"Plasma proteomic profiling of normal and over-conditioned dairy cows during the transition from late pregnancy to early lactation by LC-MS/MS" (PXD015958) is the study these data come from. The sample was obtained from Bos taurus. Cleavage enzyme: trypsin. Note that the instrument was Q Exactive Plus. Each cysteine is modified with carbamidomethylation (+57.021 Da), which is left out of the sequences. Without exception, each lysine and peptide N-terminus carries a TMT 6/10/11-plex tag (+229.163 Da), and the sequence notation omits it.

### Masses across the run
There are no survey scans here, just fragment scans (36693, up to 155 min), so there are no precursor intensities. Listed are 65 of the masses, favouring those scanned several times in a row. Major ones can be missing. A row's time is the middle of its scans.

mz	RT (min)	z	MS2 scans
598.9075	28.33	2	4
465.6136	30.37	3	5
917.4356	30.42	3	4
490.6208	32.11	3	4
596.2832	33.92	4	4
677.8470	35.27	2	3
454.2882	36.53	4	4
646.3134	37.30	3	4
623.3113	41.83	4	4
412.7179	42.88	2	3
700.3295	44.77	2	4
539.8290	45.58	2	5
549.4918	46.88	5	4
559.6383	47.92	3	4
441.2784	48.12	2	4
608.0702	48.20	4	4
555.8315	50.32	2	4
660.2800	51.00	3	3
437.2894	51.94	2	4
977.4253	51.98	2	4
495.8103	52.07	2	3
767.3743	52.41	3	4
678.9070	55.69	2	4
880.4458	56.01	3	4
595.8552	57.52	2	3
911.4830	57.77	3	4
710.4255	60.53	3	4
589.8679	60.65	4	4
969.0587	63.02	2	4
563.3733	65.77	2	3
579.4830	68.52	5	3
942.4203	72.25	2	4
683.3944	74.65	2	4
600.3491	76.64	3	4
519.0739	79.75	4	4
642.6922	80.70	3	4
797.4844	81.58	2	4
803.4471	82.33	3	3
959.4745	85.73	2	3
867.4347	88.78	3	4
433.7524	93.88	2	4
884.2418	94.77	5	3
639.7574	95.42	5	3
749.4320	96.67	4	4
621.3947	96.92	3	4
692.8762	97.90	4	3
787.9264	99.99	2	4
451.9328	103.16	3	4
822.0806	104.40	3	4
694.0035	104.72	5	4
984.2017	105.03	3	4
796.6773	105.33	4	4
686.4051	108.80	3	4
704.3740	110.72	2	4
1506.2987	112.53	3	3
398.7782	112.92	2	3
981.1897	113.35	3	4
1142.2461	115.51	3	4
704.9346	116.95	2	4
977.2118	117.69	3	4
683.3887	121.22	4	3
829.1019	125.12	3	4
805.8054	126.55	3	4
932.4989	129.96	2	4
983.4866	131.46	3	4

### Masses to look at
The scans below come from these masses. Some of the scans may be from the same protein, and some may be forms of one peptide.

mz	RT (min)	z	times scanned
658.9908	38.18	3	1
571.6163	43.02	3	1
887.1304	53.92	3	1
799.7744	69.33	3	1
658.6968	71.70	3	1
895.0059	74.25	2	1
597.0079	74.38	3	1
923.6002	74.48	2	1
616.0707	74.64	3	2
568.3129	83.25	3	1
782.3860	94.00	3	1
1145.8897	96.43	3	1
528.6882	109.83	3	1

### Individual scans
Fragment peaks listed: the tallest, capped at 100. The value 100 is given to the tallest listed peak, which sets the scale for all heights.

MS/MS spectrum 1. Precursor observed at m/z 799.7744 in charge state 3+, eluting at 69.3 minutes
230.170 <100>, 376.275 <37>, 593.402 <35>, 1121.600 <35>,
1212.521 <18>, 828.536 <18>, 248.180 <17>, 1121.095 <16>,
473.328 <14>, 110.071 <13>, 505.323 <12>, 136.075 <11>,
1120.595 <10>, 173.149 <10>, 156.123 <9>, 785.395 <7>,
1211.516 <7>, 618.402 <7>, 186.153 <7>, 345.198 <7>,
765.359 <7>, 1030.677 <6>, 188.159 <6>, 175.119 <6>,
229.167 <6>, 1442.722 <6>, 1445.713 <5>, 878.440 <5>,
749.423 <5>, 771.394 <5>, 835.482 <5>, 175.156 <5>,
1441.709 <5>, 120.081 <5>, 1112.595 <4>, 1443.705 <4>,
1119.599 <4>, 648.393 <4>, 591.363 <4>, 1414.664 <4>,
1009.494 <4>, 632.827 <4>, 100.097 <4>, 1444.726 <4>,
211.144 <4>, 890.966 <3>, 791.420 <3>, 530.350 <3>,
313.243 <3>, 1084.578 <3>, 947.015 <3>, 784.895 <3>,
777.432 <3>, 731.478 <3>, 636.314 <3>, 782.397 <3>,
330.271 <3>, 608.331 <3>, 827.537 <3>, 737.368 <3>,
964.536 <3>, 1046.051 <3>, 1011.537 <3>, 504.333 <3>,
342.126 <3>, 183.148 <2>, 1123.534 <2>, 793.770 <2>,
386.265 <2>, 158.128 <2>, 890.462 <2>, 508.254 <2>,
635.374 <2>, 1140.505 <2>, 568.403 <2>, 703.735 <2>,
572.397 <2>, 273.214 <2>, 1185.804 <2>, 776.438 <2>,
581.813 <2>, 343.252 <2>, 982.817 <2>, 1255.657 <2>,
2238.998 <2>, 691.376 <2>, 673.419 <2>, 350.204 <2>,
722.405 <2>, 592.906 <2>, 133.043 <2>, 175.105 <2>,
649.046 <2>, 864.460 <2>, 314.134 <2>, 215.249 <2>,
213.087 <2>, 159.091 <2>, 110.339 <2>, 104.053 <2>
Candidate: no confident match

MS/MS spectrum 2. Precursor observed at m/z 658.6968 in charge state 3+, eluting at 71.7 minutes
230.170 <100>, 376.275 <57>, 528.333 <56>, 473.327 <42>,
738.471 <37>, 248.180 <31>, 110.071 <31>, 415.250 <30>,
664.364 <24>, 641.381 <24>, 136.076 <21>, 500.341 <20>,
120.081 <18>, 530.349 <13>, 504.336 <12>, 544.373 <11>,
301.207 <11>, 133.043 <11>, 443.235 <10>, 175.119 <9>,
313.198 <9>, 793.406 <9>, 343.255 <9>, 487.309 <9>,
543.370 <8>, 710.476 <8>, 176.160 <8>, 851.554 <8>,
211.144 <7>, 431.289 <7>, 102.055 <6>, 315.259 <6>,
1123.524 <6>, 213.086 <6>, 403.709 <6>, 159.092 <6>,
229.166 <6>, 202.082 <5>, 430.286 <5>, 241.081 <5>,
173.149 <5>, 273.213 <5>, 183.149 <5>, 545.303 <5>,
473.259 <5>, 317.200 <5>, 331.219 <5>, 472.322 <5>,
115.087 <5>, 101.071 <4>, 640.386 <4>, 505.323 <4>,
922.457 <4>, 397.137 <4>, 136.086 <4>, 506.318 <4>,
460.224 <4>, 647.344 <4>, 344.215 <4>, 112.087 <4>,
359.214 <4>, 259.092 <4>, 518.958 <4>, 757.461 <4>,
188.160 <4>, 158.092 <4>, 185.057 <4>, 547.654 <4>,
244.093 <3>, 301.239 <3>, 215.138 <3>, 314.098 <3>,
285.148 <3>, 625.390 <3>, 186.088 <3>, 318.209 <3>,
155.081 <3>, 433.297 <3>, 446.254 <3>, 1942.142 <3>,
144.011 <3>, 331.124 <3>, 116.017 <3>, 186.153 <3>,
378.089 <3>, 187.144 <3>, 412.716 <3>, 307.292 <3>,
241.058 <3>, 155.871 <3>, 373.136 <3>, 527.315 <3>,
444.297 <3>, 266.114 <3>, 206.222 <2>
Candidate: ANIPLISNEECQK (prob. 0.99)
Source protein: Plasma kallikrein (KLKB1, Q2KJ63)
Fragment ions: immonium Q = 101.071; immonium E = 102.055; immonium C(cam) = 133.043; cleaved tag = 230.170; a1 = 273.213; b1 = 301.207; internal SNE = 331.124; internal NEE = 373.136; y1 = 376.275; b2 = 415.250; y2-NH3 = 487.309; a3 = 500.341; y2 = 504.336; b3 = 528.333; b4 = 625.390; y3-NH3 = 647.344; y3 = 664.364; a5 = 710.476; b5 = 738.471; y4 = 793.406; b6 = 851.554; y5 = 922.457; y7 = 1123.524

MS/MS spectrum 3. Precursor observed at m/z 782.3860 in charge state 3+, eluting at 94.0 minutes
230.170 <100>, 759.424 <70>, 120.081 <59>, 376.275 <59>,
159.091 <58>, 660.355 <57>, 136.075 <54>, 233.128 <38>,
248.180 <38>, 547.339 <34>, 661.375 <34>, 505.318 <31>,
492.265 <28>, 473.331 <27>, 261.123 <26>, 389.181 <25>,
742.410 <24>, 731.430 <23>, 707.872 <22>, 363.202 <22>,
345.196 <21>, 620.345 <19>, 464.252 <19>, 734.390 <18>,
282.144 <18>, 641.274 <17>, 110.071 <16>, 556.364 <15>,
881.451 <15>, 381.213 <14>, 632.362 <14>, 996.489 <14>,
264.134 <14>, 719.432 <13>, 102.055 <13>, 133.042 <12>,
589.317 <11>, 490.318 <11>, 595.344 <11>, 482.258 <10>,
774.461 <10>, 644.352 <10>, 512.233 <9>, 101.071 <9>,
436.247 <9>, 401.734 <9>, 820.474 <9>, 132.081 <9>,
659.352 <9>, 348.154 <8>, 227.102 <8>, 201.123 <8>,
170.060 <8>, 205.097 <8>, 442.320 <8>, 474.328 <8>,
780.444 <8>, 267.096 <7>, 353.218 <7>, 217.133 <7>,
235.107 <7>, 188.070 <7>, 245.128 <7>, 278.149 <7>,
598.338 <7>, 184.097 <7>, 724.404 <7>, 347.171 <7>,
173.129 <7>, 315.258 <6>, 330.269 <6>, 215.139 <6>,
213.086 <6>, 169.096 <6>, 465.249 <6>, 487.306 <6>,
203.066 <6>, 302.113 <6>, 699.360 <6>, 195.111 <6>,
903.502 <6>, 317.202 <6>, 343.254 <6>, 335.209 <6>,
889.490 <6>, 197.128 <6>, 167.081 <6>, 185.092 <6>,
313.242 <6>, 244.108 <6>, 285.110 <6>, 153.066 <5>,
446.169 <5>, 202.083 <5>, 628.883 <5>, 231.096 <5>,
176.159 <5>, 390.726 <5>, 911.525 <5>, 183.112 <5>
Candidate: DFPAVPYSGWDFNDEK (prob. 0.99)
Source protein: Alpha-amylase (AMY2A, Q3MHH8)
Fragment ions: immonium E = 102.055; immonium F = 120.081; immonium Y = 136.075; immonium W = 159.091; cleaved tag = 230.170; a1 = 317.202; b1 = 345.196; internal PYS = 348.154; y1 = 376.275; internal SGWD = 446.169; y2-H2O = 487.306; b2 = 492.265; y2 = 505.318; b3 = 589.317; y3 = 620.345; a4 = 632.362; b4 = 660.355; a5 = 731.430; y4 = 734.390; b5 = 759.424; y5 = 881.451; y6 = 996.489

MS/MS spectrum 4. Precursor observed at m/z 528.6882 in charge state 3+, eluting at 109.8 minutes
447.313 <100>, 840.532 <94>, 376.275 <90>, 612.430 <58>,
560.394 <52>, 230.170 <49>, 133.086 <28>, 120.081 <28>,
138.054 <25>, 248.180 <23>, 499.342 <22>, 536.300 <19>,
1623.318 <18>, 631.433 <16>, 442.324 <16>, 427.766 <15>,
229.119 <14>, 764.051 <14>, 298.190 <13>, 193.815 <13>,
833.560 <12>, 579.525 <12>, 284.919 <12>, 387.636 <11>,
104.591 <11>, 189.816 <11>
Candidate: LVGLLDLALAK (prob. 0.99)
Source protein: Alpha-amylase (AMY2A, Q3MHH8)
Fragment ions: internal LD = 229.119; cleaved tag = 230.170; y1 = 376.275; b2 = 442.324; y2 = 447.313; b3 = 499.342; y3 = 560.394; b4 = 612.430; y4 = 631.433; b6 = 840.532

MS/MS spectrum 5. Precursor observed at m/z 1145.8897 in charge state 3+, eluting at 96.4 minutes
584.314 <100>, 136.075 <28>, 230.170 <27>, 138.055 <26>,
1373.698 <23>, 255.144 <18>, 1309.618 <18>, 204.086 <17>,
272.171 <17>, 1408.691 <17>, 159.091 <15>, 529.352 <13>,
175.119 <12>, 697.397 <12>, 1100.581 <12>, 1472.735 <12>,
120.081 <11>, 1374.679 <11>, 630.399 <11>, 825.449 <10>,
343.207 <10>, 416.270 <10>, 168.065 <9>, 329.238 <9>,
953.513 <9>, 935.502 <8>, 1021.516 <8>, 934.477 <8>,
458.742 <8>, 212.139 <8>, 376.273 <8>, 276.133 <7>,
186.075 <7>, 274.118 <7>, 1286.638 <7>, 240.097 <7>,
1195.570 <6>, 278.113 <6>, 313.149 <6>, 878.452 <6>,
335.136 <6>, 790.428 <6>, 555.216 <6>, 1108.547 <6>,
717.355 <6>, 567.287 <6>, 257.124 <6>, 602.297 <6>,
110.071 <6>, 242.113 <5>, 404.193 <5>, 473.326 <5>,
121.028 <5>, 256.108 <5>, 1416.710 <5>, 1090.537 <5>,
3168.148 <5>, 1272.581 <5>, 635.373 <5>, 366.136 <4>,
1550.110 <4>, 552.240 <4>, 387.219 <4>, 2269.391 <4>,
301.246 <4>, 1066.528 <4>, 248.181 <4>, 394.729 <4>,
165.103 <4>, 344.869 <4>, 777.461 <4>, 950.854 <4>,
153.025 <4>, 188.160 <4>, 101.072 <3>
Candidate: VSITCSGSSSNVGYGNYVSWFQQIPGSAPR via the M+1 peak (prob. 0.90)
Fragment ions: immonium Q = 101.072; immonium F = 120.081; immonium Y = 136.075; immonium W = 159.091; y1 = 175.119; cleaved tag = 230.170; internal PGS = 242.113; y2-NH3 = 255.144; internal SW-H2O = 256.108; internal QQ = 257.124; y2 = 272.171; internal SW = 274.118; internal FQ = 276.133; internal NY = 278.113; a1 = 301.246; internal PGSA = 313.149; b1 = 329.238; internal YGN = 335.136; y3 = 343.207; internal FQQ = 404.193; b2 = 416.270; b3 = 529.352; y6-NH3 = 567.287; y6 = 584.314; b4 = 630.399; y7 = 697.397; b5 = 790.428; y8 = 825.449; b7 = 934.477; y9-H2O = 935.502; y9 = 953.513; b8 = 1021.516; b9-H2O = 1090.537; y10 = 1100.581; b9 = 1108.547; b10 = 1195.570; b11 = 1309.618; y12 = 1373.698; b12 = 1408.691

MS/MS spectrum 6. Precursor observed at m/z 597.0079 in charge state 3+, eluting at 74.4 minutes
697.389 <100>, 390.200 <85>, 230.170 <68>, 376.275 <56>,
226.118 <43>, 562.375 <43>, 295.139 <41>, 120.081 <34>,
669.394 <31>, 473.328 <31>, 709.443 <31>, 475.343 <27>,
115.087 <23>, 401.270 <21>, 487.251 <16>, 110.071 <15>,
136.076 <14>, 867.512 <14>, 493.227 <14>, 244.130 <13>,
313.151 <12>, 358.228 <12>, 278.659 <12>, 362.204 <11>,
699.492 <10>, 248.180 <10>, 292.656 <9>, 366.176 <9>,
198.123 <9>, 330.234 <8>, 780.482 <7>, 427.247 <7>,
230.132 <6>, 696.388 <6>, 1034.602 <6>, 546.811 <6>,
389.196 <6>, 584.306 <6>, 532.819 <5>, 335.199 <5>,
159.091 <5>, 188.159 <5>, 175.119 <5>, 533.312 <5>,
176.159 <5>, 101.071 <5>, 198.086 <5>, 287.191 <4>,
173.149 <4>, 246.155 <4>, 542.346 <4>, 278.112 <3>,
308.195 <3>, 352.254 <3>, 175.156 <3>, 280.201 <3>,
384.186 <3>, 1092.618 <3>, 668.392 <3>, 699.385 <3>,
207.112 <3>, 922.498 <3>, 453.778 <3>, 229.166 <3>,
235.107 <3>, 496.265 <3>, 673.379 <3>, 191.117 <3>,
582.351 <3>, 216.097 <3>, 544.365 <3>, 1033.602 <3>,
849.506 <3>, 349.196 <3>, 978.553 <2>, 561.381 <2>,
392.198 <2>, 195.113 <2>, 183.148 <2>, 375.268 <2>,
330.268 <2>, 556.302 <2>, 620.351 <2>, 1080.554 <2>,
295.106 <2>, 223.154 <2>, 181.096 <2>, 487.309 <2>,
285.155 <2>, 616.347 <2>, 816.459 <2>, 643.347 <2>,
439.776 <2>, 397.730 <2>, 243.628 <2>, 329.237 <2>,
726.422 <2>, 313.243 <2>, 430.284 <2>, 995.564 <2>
Candidate: CPPLPQSAFSVK (prob. 0.99)
Source protein: Protein HP-25 homolog 1 (Q2KIX7)
Fragment ions: immonium Q = 101.071; immonium F = 120.081; internal PP = 195.113; internal QS-H2O = 198.086; internal PQ-CO = 198.123; internal FS-CO = 207.112; internal QS = 216.097; internal PQ = 226.118; cleaved tag = 230.170; internal FS = 235.107; internal PQS-H2O = 295.139; internal PPL = 308.195; internal PQS = 313.151; a1 = 362.204; y1 = 376.275; internal PQSA = 384.186; b1 = 390.200; y2 = 475.343; b2 = 487.251; y3-H2O = 544.365; y8++ = 546.811; y3 = 562.375; b3 = 584.306; a4 = 669.394; b4 = 697.389; y4 = 709.443; y5 = 780.482; y6-H2O = 849.506; y6 = 867.512; b6 = 922.498; y7-NH3 = 978.553; y7 = 995.564; y8 = 1092.618

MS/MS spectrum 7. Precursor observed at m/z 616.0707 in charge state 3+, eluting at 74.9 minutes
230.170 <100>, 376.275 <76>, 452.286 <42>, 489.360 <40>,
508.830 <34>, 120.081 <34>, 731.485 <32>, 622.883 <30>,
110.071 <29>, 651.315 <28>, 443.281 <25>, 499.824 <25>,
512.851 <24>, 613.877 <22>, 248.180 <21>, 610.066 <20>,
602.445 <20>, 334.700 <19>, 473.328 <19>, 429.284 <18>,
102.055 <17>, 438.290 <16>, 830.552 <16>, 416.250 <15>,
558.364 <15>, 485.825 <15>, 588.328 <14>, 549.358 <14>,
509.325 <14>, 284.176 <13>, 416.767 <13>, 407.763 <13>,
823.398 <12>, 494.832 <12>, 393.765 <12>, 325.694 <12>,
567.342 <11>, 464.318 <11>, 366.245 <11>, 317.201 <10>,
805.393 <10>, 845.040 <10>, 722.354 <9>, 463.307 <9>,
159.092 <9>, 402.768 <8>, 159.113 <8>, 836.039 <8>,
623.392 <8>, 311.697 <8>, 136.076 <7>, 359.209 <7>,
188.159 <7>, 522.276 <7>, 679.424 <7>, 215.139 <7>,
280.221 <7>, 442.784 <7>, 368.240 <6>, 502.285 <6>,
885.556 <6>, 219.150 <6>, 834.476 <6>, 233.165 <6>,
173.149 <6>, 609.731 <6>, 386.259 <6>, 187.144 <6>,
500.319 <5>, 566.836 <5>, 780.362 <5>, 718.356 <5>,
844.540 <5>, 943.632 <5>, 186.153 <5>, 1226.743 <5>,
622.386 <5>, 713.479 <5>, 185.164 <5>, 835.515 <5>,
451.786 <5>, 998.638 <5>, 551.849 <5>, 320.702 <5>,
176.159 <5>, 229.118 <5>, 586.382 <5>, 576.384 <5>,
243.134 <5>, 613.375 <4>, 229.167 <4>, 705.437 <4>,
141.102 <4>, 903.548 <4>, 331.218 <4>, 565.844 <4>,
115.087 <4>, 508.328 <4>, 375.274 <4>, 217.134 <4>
Candidate: LRKCVELLK (prob. 0.99)
Source protein: MGC143209 protein (OTULINL, A6QLS5)
Fragment ions: immonium E = 102.055; cleaved tag = 230.170; y4++ = 366.245; y1 = 376.275; y2 = 489.360; b4-H2O++ = 499.824; b4-NH3++ = 500.319; b4++ = 508.830; b5-H2O++ = 549.358; b5++ = 558.364; y3 = 602.445; precursor-H2O+++ = 610.066; b6-H2O++ = 613.877; b6++ = 622.883; b7++ = 679.424; y4-H2O = 713.479; y4 = 731.485; y5 = 830.552; b4-H2O = 998.638; b6-H2O = 1226.743

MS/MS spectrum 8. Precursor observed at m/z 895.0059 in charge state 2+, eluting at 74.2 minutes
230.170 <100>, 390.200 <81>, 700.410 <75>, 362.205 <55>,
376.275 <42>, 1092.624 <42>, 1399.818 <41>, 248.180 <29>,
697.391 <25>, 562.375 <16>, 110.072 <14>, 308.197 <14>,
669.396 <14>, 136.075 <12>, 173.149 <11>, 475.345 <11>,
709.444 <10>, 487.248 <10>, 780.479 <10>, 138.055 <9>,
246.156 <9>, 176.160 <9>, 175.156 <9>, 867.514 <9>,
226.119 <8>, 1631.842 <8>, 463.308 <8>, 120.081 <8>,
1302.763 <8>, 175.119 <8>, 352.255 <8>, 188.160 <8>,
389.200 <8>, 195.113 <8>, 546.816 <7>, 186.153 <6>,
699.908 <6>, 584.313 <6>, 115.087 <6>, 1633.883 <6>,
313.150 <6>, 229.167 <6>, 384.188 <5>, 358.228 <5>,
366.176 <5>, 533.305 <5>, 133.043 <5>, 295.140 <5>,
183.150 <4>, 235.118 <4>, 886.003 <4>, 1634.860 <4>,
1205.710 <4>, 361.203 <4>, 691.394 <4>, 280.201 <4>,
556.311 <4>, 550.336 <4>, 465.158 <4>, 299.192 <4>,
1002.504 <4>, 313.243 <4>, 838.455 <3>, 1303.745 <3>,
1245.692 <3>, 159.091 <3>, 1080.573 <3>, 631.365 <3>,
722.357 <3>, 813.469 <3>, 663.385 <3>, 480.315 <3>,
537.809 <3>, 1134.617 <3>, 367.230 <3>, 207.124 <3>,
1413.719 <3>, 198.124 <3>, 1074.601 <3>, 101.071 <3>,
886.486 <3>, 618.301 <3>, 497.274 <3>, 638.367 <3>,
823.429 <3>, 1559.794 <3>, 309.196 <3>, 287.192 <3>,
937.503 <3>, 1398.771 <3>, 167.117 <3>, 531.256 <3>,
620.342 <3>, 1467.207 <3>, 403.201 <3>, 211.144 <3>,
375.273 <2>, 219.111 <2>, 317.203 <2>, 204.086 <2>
Same neutral mass as scan 6, at another charge and at about the same time. The peaks in common include that scan's y1, y2, y3, y4, y5, y6, y8 and y8++.
Candidate: CPPLPQSAFSVK (prob. 0.99)
Source protein: Protein HP-25 homolog 1 (Q2KIX7)
Fragment ions: immonium Q = 101.071; immonium F = 120.081; immonium C(cam) = 133.043; internal PP-CO = 167.117; internal PL-CO = 183.150; internal PP = 195.113; internal PQ-CO = 198.124; internal PL = 211.144; internal AF = 219.111; internal PQ = 226.119; cleaved tag = 230.170; internal PQS-H2O = 295.140; internal PPL = 308.197; internal PQS = 313.150; a1 = 362.205; y1 = 376.275; internal PQSA = 384.188; b1 = 390.200; y2 = 475.345; b2 = 487.248; internal PQSAF = 531.256; internal PPLPQ = 533.305; y8-H2O++ = 537.809; y8++ = 546.816; a3 = 556.311; y3 = 562.375; internal PPLPQS = 620.342; a4 = 669.396; b4 = 697.391; y11++ = 700.410; y4 = 709.444; y5 = 780.479; y6 = 867.514; precursor-H2O++ = 886.003; precursor-NH3++ = 886.486; b8 = 1080.573; y8 = 1092.624; y9 = 1205.710; y10 = 1302.763; y11 = 1399.818

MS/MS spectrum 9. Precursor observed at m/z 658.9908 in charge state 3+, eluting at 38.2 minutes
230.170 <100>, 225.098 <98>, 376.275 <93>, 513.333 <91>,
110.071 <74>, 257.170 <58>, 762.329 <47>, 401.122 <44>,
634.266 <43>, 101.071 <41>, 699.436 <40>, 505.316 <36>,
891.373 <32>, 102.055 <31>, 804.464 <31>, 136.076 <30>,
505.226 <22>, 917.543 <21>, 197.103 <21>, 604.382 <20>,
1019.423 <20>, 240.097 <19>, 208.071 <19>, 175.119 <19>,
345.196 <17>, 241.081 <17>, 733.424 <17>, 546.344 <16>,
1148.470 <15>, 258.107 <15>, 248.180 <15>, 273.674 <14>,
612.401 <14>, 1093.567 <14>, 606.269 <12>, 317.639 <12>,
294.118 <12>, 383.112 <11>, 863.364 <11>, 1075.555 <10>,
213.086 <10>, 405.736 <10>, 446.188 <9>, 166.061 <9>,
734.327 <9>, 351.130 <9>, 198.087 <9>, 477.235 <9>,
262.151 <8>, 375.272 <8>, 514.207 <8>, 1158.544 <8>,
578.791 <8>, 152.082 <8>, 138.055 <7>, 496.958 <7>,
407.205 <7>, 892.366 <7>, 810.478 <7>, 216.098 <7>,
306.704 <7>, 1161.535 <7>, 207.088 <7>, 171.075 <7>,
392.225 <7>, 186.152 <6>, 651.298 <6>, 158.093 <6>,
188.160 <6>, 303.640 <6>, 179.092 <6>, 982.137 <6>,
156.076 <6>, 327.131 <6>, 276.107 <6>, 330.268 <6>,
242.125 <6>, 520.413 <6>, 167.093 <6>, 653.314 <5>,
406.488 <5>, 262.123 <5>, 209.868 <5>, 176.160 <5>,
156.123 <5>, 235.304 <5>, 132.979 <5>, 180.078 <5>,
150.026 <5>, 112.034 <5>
Candidate: DCEQEQEQSVHK (prob. 0.99)
Source protein: Apolipoprotein F (APOF, A0ABZ3NNH3)
Fragment ions: immonium Q = 101.071; immonium E = 102.055; immonium H = 110.071; cleaved tag = 230.170; y2++ = 257.170; y3++ = 306.704; b1 = 345.196; y1 = 376.275; y5-NH3++ = 405.736; a2 = 477.235; b2 = 505.226; y2 = 513.333; a3 = 606.269; y3 = 612.401; b3 = 634.266; precursor-NH3+++ = 653.314; y4 = 699.436; a4 = 734.327; b4 = 762.329; b5 = 891.373; b6 = 1019.423; b7 = 1148.470

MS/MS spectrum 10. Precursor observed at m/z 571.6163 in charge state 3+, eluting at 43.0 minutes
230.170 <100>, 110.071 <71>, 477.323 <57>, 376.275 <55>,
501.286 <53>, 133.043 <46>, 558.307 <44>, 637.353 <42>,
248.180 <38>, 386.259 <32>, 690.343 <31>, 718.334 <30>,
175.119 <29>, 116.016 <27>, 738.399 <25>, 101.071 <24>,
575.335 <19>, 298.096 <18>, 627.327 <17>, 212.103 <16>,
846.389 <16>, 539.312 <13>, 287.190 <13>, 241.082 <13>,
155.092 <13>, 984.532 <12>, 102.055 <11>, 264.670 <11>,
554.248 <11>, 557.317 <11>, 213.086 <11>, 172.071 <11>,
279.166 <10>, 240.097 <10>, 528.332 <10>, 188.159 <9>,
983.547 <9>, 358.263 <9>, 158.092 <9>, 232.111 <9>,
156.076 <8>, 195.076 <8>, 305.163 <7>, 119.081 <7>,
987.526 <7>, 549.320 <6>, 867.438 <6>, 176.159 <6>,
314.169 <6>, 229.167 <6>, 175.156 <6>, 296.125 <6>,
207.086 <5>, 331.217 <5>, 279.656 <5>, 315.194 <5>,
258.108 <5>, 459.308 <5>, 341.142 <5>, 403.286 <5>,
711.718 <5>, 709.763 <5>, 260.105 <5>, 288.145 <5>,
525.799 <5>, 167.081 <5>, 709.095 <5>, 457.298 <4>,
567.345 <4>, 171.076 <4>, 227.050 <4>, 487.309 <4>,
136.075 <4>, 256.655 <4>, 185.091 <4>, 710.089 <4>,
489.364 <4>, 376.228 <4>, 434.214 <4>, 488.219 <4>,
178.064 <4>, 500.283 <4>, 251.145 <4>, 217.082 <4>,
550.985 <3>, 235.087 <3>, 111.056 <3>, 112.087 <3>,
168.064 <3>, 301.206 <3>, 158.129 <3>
Candidate: GVDGCQETCTK (prob. 0.99)
Source protein: Plasma kallikrein (KLKB1, Q2KJ63)
Fragment ions: immonium Q = 101.071; immonium E = 102.055; immonium C(cam) = 133.043; cleaved tag = 230.170; b1 = 287.190; a2 = 358.263; y1 = 376.275; b2 = 386.259; y2-H2O = 459.308; y2 = 477.323; b3 = 501.286; b4 = 558.307; y3 = 637.353; a5 = 690.343; b5 = 718.334; y4 = 738.399; b6 = 846.389; y5 = 867.438

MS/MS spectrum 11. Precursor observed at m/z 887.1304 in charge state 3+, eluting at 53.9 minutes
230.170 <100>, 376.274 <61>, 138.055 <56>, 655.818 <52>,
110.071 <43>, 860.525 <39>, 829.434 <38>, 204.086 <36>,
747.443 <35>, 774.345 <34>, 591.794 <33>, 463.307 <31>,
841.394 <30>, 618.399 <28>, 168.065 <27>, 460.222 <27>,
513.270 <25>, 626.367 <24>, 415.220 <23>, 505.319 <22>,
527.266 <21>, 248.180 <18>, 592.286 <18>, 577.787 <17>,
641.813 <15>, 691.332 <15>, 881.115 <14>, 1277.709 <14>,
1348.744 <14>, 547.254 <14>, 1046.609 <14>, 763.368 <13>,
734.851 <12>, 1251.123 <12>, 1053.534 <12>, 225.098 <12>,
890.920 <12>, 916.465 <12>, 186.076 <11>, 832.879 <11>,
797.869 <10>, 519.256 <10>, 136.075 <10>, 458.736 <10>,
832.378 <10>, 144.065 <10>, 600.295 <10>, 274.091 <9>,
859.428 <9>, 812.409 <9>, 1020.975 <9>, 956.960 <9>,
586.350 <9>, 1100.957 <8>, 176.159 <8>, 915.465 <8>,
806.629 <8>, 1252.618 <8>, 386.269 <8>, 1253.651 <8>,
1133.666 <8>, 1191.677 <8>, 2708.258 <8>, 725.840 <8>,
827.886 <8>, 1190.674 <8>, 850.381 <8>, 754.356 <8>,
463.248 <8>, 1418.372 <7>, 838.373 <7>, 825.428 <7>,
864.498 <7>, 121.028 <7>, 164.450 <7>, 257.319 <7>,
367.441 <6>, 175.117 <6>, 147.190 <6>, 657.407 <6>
Candidate: RAEAGDSHEQASGSSVLELEK via the M+1 peak (prob. 0.99)
Source protein: Protein HP-25 homolog 1 (Q2KIX7)
Fragment ions: immonium H = 110.071; internal SH = 225.098; cleaved tag = 230.170; y1 = 376.274; b1 = 386.269; b6++ = 415.220; b7++ = 458.736; y2 = 505.319; b8++ = 527.266; b3 = 586.350; b9++ = 591.794; y3 = 618.399; b10++ = 655.818; b11++ = 691.332; b12-H2O++ = 725.840; b12++ = 734.851; y4 = 747.443; b13-H2O++ = 754.356; b13++ = 763.368; b14-H2O++ = 797.869; b6-NH3 = 812.409; b6 = 829.434; b15-H2O++ = 841.394; b15++ = 850.381; y5 = 860.525; precursor-NH3+++ = 881.115; b16-H2O++ = 890.920; y15++ = 915.465; b7 = 916.465; b18++ = 1020.975; y7 = 1046.609; b8 = 1053.534; y8 = 1133.666; y9 = 1190.674; y9 isotope = 1191.677; y10 = 1277.709; y11 = 1348.744

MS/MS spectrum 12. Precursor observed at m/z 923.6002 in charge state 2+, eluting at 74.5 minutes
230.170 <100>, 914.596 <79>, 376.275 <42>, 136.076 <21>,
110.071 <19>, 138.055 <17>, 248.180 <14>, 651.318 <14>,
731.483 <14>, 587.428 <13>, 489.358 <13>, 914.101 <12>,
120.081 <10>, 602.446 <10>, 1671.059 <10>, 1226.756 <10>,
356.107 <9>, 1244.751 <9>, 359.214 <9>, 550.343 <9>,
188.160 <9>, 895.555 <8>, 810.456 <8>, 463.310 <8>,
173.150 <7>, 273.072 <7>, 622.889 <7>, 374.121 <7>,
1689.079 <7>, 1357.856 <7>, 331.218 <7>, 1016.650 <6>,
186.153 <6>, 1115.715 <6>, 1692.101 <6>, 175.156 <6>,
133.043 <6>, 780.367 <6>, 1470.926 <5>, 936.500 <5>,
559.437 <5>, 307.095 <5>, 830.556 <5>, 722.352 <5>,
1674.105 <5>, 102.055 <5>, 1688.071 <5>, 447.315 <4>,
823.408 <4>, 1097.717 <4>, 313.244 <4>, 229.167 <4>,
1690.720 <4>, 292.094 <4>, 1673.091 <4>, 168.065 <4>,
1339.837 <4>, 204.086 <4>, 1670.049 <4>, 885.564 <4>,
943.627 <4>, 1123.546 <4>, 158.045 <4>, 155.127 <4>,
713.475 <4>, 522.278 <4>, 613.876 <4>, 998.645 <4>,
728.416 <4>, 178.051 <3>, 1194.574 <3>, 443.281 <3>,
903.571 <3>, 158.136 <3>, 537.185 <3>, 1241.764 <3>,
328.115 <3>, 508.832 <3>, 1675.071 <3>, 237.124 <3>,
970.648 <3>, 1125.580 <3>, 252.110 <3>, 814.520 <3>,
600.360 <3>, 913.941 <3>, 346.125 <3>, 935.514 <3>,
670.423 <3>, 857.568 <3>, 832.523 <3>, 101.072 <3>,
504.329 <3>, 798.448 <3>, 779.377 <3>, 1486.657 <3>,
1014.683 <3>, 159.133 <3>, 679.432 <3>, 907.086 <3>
The same neutral mass as scan 7, in a different charge state and at about the same time. Recurring here: that scan's b4++, b6++, b7++, y1, y2, y3, y4 and y5.
Candidate: LRKCVELLK (prob. 0.95)
Source protein: MGC143209 protein (OTULINL, A6QLS5)
Fragment ions: immonium E = 102.055; immonium C(cam) = 133.043; cleaved tag = 230.170; y1 = 376.275; y2 = 489.358; b4++ = 508.832; y3 = 602.446; b6-H2O++ = 613.876; b6++ = 622.889; b7-H2O++ = 670.423; b7++ = 679.432; y4-H2O = 713.475; y4 = 731.483; y5 = 830.556; precursor-H2O++ = 914.596; b4-H2O = 998.645; b4 = 1016.650; b5-H2O = 1097.717; b5 = 1115.715; b6-H2O = 1226.756; b6 = 1244.751; b7-H2O = 1339.837; b7 = 1357.856; b8 = 1470.926

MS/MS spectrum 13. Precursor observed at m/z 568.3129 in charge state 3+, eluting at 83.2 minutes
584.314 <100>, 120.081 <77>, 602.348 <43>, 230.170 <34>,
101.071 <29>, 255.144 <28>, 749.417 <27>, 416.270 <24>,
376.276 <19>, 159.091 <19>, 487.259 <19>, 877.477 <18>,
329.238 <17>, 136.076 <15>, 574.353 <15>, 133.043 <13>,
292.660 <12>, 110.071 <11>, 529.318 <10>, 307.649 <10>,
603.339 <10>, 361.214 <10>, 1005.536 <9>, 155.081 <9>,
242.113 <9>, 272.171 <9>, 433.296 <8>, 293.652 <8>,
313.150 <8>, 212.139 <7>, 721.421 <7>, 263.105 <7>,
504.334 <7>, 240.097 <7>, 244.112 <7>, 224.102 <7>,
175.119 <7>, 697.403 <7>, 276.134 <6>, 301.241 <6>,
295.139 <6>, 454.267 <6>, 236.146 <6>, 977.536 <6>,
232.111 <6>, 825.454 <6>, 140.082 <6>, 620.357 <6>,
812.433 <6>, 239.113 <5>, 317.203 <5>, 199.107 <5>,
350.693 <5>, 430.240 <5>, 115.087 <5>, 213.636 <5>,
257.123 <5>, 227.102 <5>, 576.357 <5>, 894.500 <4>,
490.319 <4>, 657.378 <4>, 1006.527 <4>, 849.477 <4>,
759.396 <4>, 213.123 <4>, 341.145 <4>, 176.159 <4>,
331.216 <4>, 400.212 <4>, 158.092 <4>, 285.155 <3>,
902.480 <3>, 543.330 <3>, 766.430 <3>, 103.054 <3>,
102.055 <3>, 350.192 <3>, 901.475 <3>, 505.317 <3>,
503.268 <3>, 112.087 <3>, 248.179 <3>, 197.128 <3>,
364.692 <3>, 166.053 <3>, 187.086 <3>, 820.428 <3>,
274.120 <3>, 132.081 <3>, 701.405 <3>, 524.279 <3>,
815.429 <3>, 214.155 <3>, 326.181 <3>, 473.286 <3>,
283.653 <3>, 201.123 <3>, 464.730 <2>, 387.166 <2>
Candidate: VSWFQEIPGSAPR (prob. 0.90)
Source protein: Ig-like domain-containing protein (A0ABI0NUD1)
Fragment ions: immonium Q = 101.071; immonium E = 102.055; immonium R-NH3 = 112.087; immonium F = 120.081; internal PG = 155.081; y1-NH3 = 158.092; immonium W = 159.091; y1 = 175.119; internal PGS-H2O = 224.102; cleaved tag = 230.170; internal PGS = 242.113; y2-NH3 = 255.144; y2 = 272.171; internal SW = 274.120; internal FQ = 276.134; y6-H2O++ = 283.653; y6++ = 292.660; a1 = 301.241; internal PGSA = 313.150; y3-NH3 = 326.181; b1 = 329.238; b2 = 416.270; y4 = 430.240; y5 = 487.259; a3 = 574.353; y6 = 584.314; b3 = 602.348; y7 = 697.403; a4 = 721.421; b4 = 749.417; a5 = 849.477; b5 = 877.477; b6 = 1006.527

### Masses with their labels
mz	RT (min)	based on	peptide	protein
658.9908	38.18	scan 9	DCEQEQEQSVHK	APOF
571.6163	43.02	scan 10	GVDGCQETCTK	KLKB1
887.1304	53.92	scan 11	RAEAGDSHEQASGSSVLELEK via the M+1 peak	Protein HP-25 homolog 1 (Q2KIX7)
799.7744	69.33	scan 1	not assigned	-
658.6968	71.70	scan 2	ANIPLISNEECQK	KLKB1
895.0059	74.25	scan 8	CPPLPQSAFSVK	Protein HP-25 homolog 1 (Q2KIX7)
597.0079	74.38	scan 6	CPPLPQSAFSVK	Protein HP-25 homolog 1 (Q2KIX7)
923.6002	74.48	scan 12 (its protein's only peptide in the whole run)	LRKCVELLK	OTULINL (rests on one peptide)
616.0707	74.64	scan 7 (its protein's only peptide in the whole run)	LRKCVELLK	OTULINL (rests on one peptide)
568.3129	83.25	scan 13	VSWFQEIPGSAPR	Ig-like domain-containing protein (A0ABI0NUD1)
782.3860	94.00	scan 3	DFPAVPYSGWDFNDEK	AMY2A
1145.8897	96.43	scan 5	VSITCSGSSSNVGYGNYVSWFQQIPGSAPR via the M+1 peak	-
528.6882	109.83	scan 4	LVGLLDLALAK	AMY2A

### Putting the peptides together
- Scans 2 and 10: 2 peptides of Plasma kallikrein (KLKB1, Q2KJ63). These scans cover residues 316-326 and 539-551 of its 636 residues.
- Scans 3 and 4: 2 peptides of Alpha-amylase (AMY2A, Q3MHH8). These scans cover residues 140-155 and 177-187 of its 511 residues.
- Scans 6, 8 and 11: 2 peptides of Protein HP-25 homolog 1 (Q2KIX7). These scans cover residues 81-92 and 160-180 of its 212 residues.